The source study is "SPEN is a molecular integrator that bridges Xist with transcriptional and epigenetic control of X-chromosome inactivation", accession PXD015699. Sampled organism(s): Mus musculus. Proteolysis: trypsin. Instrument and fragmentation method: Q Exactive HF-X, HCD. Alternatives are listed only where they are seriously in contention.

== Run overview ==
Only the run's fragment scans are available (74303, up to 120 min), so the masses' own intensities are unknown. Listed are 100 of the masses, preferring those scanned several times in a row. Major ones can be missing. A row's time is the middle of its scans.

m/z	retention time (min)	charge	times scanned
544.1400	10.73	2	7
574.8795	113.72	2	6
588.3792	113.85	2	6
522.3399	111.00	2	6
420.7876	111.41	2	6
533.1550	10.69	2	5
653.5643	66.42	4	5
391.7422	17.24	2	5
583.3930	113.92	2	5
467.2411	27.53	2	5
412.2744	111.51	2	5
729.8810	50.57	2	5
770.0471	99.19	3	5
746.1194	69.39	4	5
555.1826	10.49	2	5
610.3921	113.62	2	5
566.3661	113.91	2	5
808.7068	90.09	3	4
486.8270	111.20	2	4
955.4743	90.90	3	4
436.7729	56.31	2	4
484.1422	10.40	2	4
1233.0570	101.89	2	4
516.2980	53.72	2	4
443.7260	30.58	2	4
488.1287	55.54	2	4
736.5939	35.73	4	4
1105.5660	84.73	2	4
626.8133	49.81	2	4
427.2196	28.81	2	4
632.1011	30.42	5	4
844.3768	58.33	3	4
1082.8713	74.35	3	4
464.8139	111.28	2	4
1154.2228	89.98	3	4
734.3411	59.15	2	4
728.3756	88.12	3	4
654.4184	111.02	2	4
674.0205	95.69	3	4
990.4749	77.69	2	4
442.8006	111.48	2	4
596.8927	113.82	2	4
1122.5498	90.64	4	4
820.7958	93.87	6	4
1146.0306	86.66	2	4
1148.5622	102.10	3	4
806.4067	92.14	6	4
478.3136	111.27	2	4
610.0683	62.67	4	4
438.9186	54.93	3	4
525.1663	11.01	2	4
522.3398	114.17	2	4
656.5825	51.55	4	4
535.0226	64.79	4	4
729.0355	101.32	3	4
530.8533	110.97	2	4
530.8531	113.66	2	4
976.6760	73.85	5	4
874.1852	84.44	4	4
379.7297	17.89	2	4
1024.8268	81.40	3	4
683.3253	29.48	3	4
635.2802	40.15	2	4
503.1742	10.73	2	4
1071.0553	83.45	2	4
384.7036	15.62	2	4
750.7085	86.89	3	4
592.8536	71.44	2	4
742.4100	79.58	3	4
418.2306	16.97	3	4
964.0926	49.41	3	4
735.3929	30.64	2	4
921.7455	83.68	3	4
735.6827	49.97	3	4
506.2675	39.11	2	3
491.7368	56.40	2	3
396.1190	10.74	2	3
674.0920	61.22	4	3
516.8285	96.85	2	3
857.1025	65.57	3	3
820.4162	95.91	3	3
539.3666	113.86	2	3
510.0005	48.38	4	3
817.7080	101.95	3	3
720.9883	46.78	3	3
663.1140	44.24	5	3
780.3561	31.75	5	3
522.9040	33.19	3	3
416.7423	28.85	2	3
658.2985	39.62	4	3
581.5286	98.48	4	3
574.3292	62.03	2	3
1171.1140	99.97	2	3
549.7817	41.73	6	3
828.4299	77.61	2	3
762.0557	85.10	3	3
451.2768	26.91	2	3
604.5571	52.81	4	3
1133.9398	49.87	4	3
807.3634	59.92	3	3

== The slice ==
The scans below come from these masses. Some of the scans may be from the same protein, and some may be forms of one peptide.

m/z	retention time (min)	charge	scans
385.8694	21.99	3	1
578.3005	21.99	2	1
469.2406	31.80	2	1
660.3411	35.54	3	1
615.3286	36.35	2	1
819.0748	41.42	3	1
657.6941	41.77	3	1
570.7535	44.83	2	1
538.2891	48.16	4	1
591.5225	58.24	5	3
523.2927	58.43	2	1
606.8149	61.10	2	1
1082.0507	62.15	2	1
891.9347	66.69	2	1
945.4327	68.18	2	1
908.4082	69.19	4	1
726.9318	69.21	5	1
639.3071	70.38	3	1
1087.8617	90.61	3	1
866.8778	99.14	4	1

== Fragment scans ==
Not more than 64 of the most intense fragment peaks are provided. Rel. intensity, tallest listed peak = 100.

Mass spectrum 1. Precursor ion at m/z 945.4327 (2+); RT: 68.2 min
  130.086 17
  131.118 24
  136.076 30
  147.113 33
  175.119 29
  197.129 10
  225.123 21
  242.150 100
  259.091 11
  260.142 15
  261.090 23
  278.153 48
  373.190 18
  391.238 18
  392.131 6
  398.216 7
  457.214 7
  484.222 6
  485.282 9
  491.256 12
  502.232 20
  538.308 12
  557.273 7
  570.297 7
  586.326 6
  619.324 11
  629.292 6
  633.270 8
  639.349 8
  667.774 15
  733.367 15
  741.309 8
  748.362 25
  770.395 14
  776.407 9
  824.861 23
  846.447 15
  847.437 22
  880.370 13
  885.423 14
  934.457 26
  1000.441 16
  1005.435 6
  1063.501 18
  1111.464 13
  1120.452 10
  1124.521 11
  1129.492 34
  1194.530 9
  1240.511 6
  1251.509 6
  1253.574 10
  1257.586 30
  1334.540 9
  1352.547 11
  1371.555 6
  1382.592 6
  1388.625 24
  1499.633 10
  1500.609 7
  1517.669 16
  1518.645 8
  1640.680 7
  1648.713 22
Possible identities:
1) LQMEMKEDDMTFLMK - secure
Protein: E3 ubiquitin-protein ligase TRIM35 (Trim35, Q8C006)
What each peak is: y1 = 147.113; y2 = 278.153; y3 = 391.238; y4 = 538.308; y5 = 639.349; y6 = 770.395; y7 = 885.423; y8 = 1000.441; y9 = 1129.492; y10 = 1257.586; y10++ = 629.292; y11 = 1388.625; y12 = 1517.669; y13 = 1648.713; y13++ = 824.861; b2 = 242.150; b3 = 373.190; b4 = 502.232; b5 = 633.270; b8 = 1005.435; b9 = 1120.452; b10 = 1251.509; b11 = 1352.547; b12 = 1499.633; y1-NH3 = 130.086; y2-H2O = 260.142; y9-H2O = 1111.464; y14-NH3++ = 880.370; b2-NH3 = 225.123; b4-H2O = 484.222; b11-H2O = 1334.540; b11-H2O++ = 667.774; b12-H2O++ = 741.309; internal-ME = 261.090; internal-MEM = 392.131

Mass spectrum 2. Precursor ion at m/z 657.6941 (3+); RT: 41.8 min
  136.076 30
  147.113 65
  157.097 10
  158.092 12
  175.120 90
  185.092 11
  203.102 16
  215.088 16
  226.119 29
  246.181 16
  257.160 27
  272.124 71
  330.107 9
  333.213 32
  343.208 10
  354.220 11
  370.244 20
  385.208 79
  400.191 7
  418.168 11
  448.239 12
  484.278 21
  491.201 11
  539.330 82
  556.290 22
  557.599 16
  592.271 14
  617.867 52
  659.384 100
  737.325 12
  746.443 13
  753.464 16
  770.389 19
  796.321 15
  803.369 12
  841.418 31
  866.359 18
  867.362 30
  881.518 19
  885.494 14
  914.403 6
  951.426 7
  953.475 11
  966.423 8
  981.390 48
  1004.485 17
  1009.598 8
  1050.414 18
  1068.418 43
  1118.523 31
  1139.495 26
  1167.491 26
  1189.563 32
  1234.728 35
Possible identities:
1) TTNYSAVPQKQTLPVAPR - secure
Protein: Zinc finger CCCH domain-containing protein 14 (Zc3h14, Q8BJ05)
What each peak is: y1 = 175.120; y3 = 343.208; y5 = 539.330; y7 = 753.464; y8 = 881.518; y11 = 1234.728; y11++ = 617.867; y14++ = 746.443; b2 = 203.102; y1-NH3 = 158.092; b2-H2O = 185.092; immonium Y = 136.076

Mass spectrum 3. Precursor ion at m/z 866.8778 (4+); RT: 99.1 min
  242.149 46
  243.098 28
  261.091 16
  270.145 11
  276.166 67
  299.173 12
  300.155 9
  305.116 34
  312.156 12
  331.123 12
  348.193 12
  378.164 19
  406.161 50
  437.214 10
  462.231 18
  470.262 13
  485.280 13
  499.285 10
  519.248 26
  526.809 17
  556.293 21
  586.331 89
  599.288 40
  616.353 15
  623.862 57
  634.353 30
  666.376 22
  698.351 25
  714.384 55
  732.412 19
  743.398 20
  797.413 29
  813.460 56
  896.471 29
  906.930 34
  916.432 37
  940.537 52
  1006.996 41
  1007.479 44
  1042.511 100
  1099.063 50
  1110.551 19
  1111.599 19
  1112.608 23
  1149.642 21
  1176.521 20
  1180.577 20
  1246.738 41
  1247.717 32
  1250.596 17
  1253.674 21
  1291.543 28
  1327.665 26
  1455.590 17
Possible identities:
1) LQIDPVMVETMEMSQDYYDMESMVHADTR - probable
Protein: Zinc finger CCCH domain-containing protein 14 (Zc3h14, Q8BJ05)
What each peak is: y2 = 276.166; y4 = 462.231; y5 = 599.288; y6 = 698.351; y8 = 916.432; y10 = 1176.521; y11 = 1291.543; b2 = 242.149; b4 = 470.262; b6 = 666.376; b7 = 797.413; internal-DPV = 312.156; internal-SQD = 331.123

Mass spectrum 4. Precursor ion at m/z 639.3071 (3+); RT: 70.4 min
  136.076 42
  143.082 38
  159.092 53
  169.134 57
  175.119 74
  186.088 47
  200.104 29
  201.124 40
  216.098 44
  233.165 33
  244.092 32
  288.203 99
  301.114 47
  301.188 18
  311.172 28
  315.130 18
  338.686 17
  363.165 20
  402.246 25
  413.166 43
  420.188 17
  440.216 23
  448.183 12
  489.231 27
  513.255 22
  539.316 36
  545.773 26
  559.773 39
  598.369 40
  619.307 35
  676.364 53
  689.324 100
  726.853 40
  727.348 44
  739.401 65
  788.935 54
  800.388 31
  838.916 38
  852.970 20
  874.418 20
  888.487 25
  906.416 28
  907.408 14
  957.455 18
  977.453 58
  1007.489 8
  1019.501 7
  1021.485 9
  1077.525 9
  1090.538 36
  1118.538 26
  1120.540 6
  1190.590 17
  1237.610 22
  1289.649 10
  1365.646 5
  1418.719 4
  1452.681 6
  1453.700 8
Possible identities:
1) IDPQTGWPFFVDHNSR - probable
Protein: BAG family molecular chaperone regulator 3 (Bag3, Q9JLV1)
What each peak is: y1 = 175.119; y4 = 513.255; y6 = 727.348; y7 = 874.418; y8 = 1021.485; y9 = 1118.538; y9++ = 559.773; a2 = 201.124; immonium W = 159.092

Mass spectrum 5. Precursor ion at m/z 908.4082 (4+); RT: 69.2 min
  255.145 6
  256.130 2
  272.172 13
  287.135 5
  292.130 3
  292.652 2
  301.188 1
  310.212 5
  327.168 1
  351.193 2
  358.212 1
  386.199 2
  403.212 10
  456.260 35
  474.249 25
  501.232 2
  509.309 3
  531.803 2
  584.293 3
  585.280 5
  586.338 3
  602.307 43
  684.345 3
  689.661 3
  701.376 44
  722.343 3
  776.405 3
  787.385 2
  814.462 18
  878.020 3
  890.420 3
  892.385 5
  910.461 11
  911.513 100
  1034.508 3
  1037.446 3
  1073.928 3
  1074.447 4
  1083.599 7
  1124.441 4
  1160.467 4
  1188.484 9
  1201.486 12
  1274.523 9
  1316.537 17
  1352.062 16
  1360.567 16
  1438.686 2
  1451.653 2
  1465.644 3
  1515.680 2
Possible identities:
1) SGFWYLCRTQGVDGDHCM[+15.9949]TSDTATAPLVQAMPR - probable
Protein: E3 ubiquitin-protein ligase TRIM35 (Trim35, Q8C006)
What each peak is: y2 = 272.172; y3 = 403.212; y4 = 474.249; y5 = 602.307; y6 = 701.376; y6++ = 351.193; y7 = 814.462; y8 = 911.513; y8++ = 456.260; y10 = 1083.599; b3 = 292.130; b21++ = 1188.484; b23++ = 1274.523; b25++ = 1360.567; b27++ = 1465.644; y2-NH3 = 255.145; y5-NH3 = 585.280; y6-NH3 = 684.345; b24-NH3++ = 1316.537; b25-NH3++ = 1352.062; internal-TQG = 287.135; internal-PLV = 310.212; internal-PLVQA = 509.309

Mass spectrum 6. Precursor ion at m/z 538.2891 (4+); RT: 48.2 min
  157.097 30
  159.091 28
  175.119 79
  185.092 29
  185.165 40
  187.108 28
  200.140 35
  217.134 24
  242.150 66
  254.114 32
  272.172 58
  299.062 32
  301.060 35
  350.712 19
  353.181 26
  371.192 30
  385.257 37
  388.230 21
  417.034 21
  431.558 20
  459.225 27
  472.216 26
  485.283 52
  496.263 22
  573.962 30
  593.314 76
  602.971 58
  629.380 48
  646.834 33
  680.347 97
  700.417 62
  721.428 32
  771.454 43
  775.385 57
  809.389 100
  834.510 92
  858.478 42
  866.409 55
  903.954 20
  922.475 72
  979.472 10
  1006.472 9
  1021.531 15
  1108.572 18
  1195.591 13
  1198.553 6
Possible identities:
1) SR[+28.0313]LPFAASPSSVIESPSHPR - probable
Protein: Histone-lysine N-methyltransferase 2C (Kmt2c, Q8BRH4)
What each peak is: y1 = 175.119; y4 = 496.263; y5 = 593.314; y6 = 680.347; y7 = 809.389; y8 = 922.475; y9 = 1021.531; y10 = 1108.572; y11 = 1195.591; y12++ = 646.834; y12+++ = 431.558; b2 = 272.172; b3 = 385.257; b5 = 629.380; b6 = 700.417; b6++ = 350.712; b7 = 771.454; b8 = 858.478; internal-SP-CO = 157.097; internal-SP = 185.092; internal-SV = 187.108; internal-PSSV = 371.192

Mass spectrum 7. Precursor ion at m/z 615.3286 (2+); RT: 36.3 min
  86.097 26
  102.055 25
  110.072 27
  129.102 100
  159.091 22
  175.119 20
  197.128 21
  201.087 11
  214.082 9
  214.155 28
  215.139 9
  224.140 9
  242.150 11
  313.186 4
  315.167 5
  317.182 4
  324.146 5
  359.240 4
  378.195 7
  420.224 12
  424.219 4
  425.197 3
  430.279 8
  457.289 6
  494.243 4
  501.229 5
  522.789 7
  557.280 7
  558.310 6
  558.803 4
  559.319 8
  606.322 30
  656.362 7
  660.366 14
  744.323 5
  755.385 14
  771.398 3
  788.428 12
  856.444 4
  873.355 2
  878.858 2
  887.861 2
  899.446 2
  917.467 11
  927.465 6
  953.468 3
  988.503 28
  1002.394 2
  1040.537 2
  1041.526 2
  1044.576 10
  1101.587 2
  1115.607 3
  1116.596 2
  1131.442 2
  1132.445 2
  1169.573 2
Possible identities:
1) QLAEQTEALAR - secure
Protein: E3 ubiquitin-protein ligase TRIM35 (Trim35, Q8C006)
What each peak is: y1 = 175.119; y3 = 359.240; y4 = 430.279; y5 = 559.319; y6 = 660.366; y7 = 788.428; y8 = 917.467; y9 = 988.503; y10 = 1101.587; b2 = 242.150; b3 = 313.186; y7-NH3 = 771.398; b2-H2O = 224.140; b4-H2O = 424.219; a2 = 214.155; precursor-H2O++ = 606.322; immonium L/I = 86.097; immonium E = 102.055

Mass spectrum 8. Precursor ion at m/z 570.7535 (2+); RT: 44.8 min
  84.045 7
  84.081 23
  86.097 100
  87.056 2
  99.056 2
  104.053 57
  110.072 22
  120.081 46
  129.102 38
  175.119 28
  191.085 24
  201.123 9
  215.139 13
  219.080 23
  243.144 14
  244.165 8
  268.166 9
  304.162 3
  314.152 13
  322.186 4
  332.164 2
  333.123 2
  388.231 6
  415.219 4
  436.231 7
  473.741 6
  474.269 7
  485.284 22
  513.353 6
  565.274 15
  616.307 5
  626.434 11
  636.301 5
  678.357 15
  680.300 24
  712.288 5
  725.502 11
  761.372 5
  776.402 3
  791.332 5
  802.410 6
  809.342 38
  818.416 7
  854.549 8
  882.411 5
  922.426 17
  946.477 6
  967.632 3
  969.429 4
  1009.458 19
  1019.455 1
Possible identities:
1) MSIEDENFR - secure
Protein: Zinc finger CCCH domain-containing protein 14 (Zc3h14, Q8BJ05)
What each peak is: y1 = 175.119; y2 = 322.186; y3 = 436.231; y4 = 565.274; y5 = 680.300; y6 = 809.342; y7 = 922.426; y8 = 1009.458; b2 = 219.080; b3 = 332.164; y6-H2O = 791.332; b3-H2O = 314.152; a2 = 191.085; internal-SI = 201.123; immonium E-H2O = 84.045; immonium L/I = 86.097; immonium N = 87.056; immonium M = 104.053; immonium F = 120.081

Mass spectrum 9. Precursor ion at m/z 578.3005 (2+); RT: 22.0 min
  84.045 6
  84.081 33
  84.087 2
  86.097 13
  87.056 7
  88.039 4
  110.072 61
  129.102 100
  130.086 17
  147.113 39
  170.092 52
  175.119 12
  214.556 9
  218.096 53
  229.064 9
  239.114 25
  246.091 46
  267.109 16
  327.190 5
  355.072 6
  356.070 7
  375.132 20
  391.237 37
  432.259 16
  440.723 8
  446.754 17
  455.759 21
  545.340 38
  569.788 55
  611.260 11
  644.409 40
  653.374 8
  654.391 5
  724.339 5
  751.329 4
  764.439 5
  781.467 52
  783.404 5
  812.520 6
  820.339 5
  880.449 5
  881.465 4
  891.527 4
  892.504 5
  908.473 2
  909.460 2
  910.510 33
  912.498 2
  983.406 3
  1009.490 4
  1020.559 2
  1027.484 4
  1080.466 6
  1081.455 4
Possible identities:
1) NMEHVLREK - secure
Protein: E3 ubiquitin-protein ligase TRIM35 (Trim35, Q8C006)
What each peak is: y1 = 147.113; y3 = 432.259; y4 = 545.340; y5 = 644.409; y6 = 781.467; y6++ = 391.237; y7 = 910.510; y7++ = 455.759; b2 = 246.091; b3 = 375.132; b5 = 611.260; b6 = 724.339; b7 = 880.449; b7++ = 440.723; b8 = 1009.490; y1-H2O = 129.102; y1-NH3 = 130.086; y6-NH3 = 764.439; y7-H2O = 892.504; y7-H2O++ = 446.754; b2-NH3 = 229.064; a1 = 87.056; a2 = 218.096; precursor-NH3++ = 569.788; internal-EH-CO = 239.114; internal-EH = 267.109; immonium E-H2O = 84.045; immonium K-NH3 = 84.081; immonium L/I = 86.097; immonium H = 110.072

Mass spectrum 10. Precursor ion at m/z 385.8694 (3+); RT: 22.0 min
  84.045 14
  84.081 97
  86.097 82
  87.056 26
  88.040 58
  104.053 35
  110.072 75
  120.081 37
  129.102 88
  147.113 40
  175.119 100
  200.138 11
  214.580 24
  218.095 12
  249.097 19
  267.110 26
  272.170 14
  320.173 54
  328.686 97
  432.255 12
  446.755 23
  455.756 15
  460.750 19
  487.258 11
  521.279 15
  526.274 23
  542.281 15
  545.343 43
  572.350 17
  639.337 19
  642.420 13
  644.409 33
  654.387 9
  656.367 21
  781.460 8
Same neutral mass as scan 9, at another charge and at about the same time. Shared peaks include that scan's y1, y3, y4, y5, y6 and y7++.
Possible identities:
1) NMEHVLREK - secure
Protein: E3 ubiquitin-protein ligase TRIM35 (Trim35, Q8C006)
What each peak is: y1 = 147.113; y3 = 432.255; y4 = 545.343; y5 = 644.409; y6 = 781.460; y7++ = 455.756; y8++ = 521.279; y1-H2O = 129.102; y7-H2O++ = 446.755; a1 = 87.056; a2 = 218.095; immonium E-H2O = 84.045; immonium K-NH3 = 84.081; immonium L/I = 86.097; immonium M = 104.053; immonium H = 110.072

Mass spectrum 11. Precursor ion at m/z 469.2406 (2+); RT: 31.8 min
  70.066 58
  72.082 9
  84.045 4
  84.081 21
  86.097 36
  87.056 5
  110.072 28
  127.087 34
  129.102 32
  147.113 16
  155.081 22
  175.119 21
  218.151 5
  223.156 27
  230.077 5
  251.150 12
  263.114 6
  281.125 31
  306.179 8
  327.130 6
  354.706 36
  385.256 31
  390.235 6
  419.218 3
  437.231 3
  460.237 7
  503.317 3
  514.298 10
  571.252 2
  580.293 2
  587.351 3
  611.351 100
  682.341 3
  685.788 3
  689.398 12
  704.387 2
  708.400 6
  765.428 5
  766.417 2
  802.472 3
Possible identities:
1) GDGPPEPLR - secure
Protein: E3 ubiquitin-protein ligase TRIM35 (Trim35, Q8C006)
What each peak is: y1 = 175.119; y3 = 385.256; y4 = 514.298; y5 = 611.351; y5++ = 306.179; y6 = 708.400; y6++ = 354.706; y7 = 765.428; b3 = 230.077; b4 = 327.130; precursor-H2O++ = 460.237; internal-GP-CO = 127.087; internal-GP = 155.081; immonium P = 70.066; immonium E-H2O = 84.045; immonium L/I = 86.097

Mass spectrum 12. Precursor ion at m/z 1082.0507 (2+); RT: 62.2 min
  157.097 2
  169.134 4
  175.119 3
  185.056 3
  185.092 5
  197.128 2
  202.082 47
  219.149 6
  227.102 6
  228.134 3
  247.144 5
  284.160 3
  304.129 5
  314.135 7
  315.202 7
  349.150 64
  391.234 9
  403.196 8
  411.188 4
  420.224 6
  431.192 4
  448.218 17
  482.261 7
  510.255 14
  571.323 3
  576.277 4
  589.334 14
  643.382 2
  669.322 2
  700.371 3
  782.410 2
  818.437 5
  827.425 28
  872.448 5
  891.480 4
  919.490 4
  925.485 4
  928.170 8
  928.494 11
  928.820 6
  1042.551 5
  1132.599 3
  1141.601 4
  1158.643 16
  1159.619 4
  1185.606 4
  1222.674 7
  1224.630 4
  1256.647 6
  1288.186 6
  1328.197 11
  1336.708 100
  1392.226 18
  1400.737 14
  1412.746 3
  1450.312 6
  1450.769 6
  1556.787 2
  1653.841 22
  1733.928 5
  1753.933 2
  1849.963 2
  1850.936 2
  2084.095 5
Possible identities:
1) SPEPVPGSGVAAEIGGDAVASPAK - probable
Protein: Uracil-DNA glycosylase (Ung, P97931)
What each peak is: y3 = 315.202; y7 = 643.382; y10 = 872.448; y13 = 1185.606; y14 = 1256.647; y16 = 1412.746; y18 = 1556.787; y19 = 1653.841; y19++ = 827.425; y21 = 1849.963; y21++ = 925.485; b2 = 185.092; b3 = 314.135; b4 = 411.188; b5 = 510.255; a2 = 157.097; a5 = 482.261; internal-GSG = 202.082; internal-GVA = 228.134

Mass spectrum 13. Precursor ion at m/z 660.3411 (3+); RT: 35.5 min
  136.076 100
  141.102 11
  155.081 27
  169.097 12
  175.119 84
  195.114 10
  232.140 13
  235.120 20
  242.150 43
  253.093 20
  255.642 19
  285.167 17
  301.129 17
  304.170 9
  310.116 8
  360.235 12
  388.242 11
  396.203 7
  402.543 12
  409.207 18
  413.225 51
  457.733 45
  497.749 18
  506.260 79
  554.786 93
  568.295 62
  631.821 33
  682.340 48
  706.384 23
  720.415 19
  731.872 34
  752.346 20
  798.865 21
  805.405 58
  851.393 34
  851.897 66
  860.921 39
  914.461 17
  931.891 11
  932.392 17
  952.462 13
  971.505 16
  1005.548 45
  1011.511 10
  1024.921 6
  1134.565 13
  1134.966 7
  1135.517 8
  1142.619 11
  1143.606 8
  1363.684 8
Possible identities:
1) GAIQFVTQYQHSSTQKR - secure
Protein: Protein transport protein Sec23B (Sec23b, Q9D662)
What each peak is: y1 = 175.119; y6 = 706.384; y8 = 971.505; y9 = 1134.565; y10++ = 631.821; y11 = 1363.684; y11++ = 682.340; y12++ = 731.872; y13++ = 805.405; b3 = 242.150; y7-H2O++ = 413.225; y14-NH3++ = 860.921; immonium Y = 136.076

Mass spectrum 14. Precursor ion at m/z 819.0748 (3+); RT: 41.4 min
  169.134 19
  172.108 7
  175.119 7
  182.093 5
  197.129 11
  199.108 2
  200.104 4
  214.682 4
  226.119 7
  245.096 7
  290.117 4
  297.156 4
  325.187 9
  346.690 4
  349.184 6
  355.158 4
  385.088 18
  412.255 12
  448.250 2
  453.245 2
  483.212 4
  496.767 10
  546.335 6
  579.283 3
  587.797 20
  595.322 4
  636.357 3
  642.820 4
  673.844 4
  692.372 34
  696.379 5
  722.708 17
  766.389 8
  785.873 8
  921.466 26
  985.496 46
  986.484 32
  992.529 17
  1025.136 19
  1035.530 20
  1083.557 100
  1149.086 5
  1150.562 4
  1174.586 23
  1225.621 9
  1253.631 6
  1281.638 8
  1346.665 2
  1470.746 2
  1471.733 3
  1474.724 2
Possible identities:
1) SAMPVQQARP[+15.9949]AQPQEQPFVSSR - probable
Protein: Protein transport protein Sec23B (Sec23b, Q9D662)
What each peak is: y1 = 175.119; y3 = 349.184; y4 = 448.250; y5 = 595.322; y6 = 692.372; y6++ = 346.690; y10 = 1174.586; y10++ = 587.797; y16++ = 921.466; y17++ = 985.496; y19++ = 1083.557; y19+++ = 722.708; y20++ = 1149.086; y20+++ = 766.389; b3 = 290.117; b12 = 1281.638; y10-NH3++ = 579.283; y11-H2O++ = 642.820; internal-PV-CO = 169.134; internal-QA-CO = 172.108; internal-PV = 197.129; internal-QA = 200.104; internal-QP = 226.119; internal-AQP = 297.156; internal-PVQ = 325.187; internal-PVQQ = 453.245

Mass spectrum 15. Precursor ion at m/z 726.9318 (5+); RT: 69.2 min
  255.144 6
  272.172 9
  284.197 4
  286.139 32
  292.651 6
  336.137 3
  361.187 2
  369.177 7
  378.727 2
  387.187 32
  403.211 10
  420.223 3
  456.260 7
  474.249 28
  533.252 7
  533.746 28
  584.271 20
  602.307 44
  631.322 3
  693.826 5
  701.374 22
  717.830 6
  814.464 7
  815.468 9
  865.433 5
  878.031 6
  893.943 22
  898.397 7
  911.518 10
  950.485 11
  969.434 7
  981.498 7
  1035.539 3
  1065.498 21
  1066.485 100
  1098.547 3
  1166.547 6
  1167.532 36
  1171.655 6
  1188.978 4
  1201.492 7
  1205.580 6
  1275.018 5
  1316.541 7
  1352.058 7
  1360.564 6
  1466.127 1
Same neutral mass as scan 5, in a different charge state and at about the same time. The peaks in common include scan 5's y2, y3, y4, y5, y6, y7, y8 and y8++.
Possible identities:
1) SGFWYLCRTQGVDGDHCM[+15.9949]TSDTATAPLVQAMPR - uncertain
Protein: E3 ubiquitin-protein ligase TRIM35 (Trim35, Q8C006), if the peptide is right
What each peak is: y2 = 272.172; y3 = 403.211; y4 = 474.249; y5 = 602.307; y6 = 701.374; y7 = 814.464; y8 = 911.518; y8++ = 456.260; b25++ = 1360.564; y2-NH3 = 255.144; b24-NH3++ = 1316.541; b25-NH3++ = 1352.058

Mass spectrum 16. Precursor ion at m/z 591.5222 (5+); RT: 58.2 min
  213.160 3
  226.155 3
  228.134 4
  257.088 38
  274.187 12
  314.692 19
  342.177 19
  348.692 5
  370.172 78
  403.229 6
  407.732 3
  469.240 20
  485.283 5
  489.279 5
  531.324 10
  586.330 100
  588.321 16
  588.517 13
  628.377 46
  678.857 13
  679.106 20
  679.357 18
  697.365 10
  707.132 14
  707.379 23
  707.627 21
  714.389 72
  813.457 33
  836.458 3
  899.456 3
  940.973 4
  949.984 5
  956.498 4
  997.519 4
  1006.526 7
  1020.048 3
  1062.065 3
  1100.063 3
Possible identities: not identified

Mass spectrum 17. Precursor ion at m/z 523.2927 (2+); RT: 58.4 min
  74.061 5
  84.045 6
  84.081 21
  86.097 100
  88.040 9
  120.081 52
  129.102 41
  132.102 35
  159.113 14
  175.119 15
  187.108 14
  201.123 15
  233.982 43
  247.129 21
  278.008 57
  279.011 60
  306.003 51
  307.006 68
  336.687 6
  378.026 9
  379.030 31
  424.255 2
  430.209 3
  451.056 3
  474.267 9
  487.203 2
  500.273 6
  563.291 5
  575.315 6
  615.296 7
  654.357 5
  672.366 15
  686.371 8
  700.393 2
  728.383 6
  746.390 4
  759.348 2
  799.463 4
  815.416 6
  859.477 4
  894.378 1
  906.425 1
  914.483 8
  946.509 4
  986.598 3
Possible identities:
1) VSIKEELDI - secure
Protein: E3 ubiquitin-protein ligase TRIM35 (Trim35, Q8C006)
What each peak is: y1 = 132.102; y2 = 247.129; y6 = 746.390; y7 = 859.477; y8 = 946.509; b2 = 187.108; b6 = 686.371; b7 = 799.463; b8 = 914.483; y6-H2O = 728.383; a2 = 159.113; internal-EELD = 487.203; internal-IKEE = 500.273; immonium E-H2O = 84.045; immonium K-NH3 = 84.081; immonium L/I = 86.097; immonium D = 88.040

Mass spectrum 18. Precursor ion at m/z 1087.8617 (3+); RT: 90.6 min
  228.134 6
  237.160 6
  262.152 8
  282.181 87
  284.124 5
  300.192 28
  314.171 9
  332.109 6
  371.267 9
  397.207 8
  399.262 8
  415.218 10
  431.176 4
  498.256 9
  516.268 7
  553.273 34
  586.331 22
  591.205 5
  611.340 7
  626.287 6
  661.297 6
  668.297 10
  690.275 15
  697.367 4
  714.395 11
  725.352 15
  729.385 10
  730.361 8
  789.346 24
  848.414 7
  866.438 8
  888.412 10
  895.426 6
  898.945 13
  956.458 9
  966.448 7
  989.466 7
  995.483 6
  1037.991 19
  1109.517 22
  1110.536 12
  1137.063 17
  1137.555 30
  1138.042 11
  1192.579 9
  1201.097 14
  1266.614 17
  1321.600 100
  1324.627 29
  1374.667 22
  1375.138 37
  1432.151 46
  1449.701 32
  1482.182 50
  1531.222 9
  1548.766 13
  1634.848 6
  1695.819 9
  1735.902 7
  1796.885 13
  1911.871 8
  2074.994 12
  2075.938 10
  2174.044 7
Possible identities:
1) VTVVDTDMQVVYDTFVKPDNEVVDYNTR - secure
Protein: RNA exonuclease 1 homolog (Rexo1, Q7TT28)
What each peak is: y4 = 553.273; y5 = 668.297; y7 = 866.438; y8 = 995.483; y9 = 1109.517; y11 = 1321.600; y11++ = 661.297; y12 = 1449.701; y12++ = 725.352; y13 = 1548.766; y14 = 1695.819; y14++ = 848.414; y15 = 1796.885; y15++ = 898.945; y16++ = 956.458; y17 = 2074.994; y17++ = 1037.991; y18 = 2174.044; y19++ = 1137.063; y20++ = 1201.097; y21++ = 1266.614; y23++ = 1374.667; y24++ = 1432.151; y26++ = 1531.222; b3 = 300.192; b4 = 399.262; b7 = 730.361; b9 = 989.466; y20-NH3++ = 1192.579; b3-H2O = 282.181; a4 = 371.267; internal-QV = 228.134; internal-VVD = 314.171; internal-DTD = 332.109; internal-TVVD = 415.218; internal-VDTD = 431.176

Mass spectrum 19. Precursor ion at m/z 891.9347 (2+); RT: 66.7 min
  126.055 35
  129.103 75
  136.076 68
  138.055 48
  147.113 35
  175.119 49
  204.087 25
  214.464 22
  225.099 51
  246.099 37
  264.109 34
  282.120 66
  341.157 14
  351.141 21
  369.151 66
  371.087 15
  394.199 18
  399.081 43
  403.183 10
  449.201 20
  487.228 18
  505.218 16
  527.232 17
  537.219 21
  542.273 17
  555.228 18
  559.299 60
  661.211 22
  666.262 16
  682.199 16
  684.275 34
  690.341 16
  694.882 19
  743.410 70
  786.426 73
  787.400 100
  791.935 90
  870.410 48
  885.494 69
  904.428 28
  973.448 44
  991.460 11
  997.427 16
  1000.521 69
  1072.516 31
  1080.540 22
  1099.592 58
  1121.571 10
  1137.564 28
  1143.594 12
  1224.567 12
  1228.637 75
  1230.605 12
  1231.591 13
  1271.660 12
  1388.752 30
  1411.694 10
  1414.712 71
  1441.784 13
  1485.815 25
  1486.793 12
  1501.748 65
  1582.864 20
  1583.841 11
Possible identities:
1) GSHSWEVDVGGLPTWR - secure
Protein: E3 ubiquitin-protein ligase TRIM35 (Trim35, Q8C006)
What each peak is: y1 = 175.119; y4 = 559.299; y7 = 786.426; y8 = 885.494; y9 = 1000.521; y10 = 1099.592; y11 = 1228.637; y12 = 1414.712; y13 = 1501.748; b3 = 282.120; b4 = 369.151; b5 = 555.228; b6 = 684.275; b9 = 997.427; b12 = 1224.567; y4-NH3 = 542.273; b3-H2O = 264.109; b4-H2O = 351.141; b5-H2O = 537.219; b6-H2O = 666.262; a4 = 341.157; internal-SH = 225.099

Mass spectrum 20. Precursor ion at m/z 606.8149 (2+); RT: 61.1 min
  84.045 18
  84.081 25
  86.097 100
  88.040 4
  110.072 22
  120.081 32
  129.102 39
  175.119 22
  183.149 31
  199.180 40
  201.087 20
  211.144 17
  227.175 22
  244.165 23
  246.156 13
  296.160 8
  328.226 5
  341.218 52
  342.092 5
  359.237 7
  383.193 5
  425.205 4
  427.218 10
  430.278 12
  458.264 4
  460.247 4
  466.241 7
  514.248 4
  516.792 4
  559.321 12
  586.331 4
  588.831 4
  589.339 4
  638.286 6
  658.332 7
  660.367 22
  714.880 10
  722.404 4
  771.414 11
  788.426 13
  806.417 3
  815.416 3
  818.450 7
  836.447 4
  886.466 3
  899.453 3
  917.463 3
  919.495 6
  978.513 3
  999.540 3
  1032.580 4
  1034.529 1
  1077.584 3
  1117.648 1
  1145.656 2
Relative to scan 7, this peptide measures about 17.03 Da lighter. The peaks in common include scan 7's y1, y3, y4, y5, y6, y7 and y8. Moved by the same mass: scan 7's b3 to 296.160.
Possible identities:
1) [-17.0265]-QLAEQTEALAR - secure
Protein: E3 ubiquitin-protein ligase TRIM35 (Trim35, Q8C006)
What each peak is: y1 = 175.119; y2 = 246.156; y3 = 359.237; y4 = 430.278; y5 = 559.321; y6 = 660.367; y7 = 788.426; y8 = 917.463; b3 = 296.160; b4 = 425.205; y8-H2O = 899.453; a1 = 84.045; immonium L/I = 86.097
Probable co-eluting peptide: IITPLNKDHIPITDSPVVVQQHMLPPK/5 at m/z 606.94, with b2 = 227.175; y2 = 244.165; y3 = 341.218; y6 = 722.404; y8 = 978.513; b9 = 1032.580; y9 = 1077.584

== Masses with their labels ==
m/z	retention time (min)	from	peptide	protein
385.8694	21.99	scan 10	NMEHVLREK	Trim35
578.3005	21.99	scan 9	NMEHVLREK	Trim35
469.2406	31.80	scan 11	GDGPPEPLR	Trim35
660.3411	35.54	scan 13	GAIQFVTQYQHSSTQKR	Sec23b
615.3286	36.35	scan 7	QLAEQTEALAR	Trim35
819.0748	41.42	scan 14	SAMPVQQARP[+15.9949]AQPQEQPFVSSR	Sec23b
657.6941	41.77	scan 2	TTNYSAVPQKQTLPVAPR	Zc3h14
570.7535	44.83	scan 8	MSIEDENFR	Zc3h14
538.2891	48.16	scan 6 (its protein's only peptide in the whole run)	SR[+28.0313]LPFAASPSSVIESPSHPR	Kmt2c (rests on one peptide)
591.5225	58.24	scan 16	no label	-
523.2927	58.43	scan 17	VSIKEELDI	Trim35
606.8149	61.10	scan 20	[-17.0265]-QLAEQTEALAR	Trim35
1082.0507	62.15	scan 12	SPEPVPGSGVAAEIGGDAVASPAK	Ung
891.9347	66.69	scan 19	GSHSWEVDVGGLPTWR	Trim35
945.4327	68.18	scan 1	LQMEMKEDDMTFLMK	Trim35
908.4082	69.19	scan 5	SGFWYLCRTQGVDGDHCM[+15.9949]TSDTATAPLVQAMPR	Trim35
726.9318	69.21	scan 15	SGFWYLCRTQGVDGDHCM[+15.9949]TSDTATAPLVQAMPR (uncertain)	Trim35, if the peptide is right
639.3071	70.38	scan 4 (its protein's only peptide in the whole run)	IDPQTGWPFFVDHNSR	Bag3 (rests on one peptide)
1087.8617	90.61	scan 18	VTVVDTDMQVVYDTFVKPDNEVVDYNTR	Rexo1
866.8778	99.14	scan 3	LQIDPVMVETMEMSQDYYDMESMVHADTR	Zc3h14

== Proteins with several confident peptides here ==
- Scans 1, 5, 7, 9, 10, 11, 17, 19 and 20: 7 peptides of E3 ubiquitin-protein ligase TRIM35 (Trim35, Q8C006). These scans cover residues 150-158, 226-236, 241-255, 354-369, 402-434, 479-487 and 493-501 of its 501 residues. Scan 15 may belong here too.
- Scans 2, 3 and 8: 3 peptides of Zinc finger CCCH domain-containing protein 14 (Zc3h14, Q8BJ05). These scans cover residues 284-292, 369-386 and 437-465 of its 735 residues.
- Scans 13 and 14: 2 peptides of Protein transport protein Sec23B (Sec23b, Q9D662). These scans cover residues 209-230 and 479-495 of its 767 residues.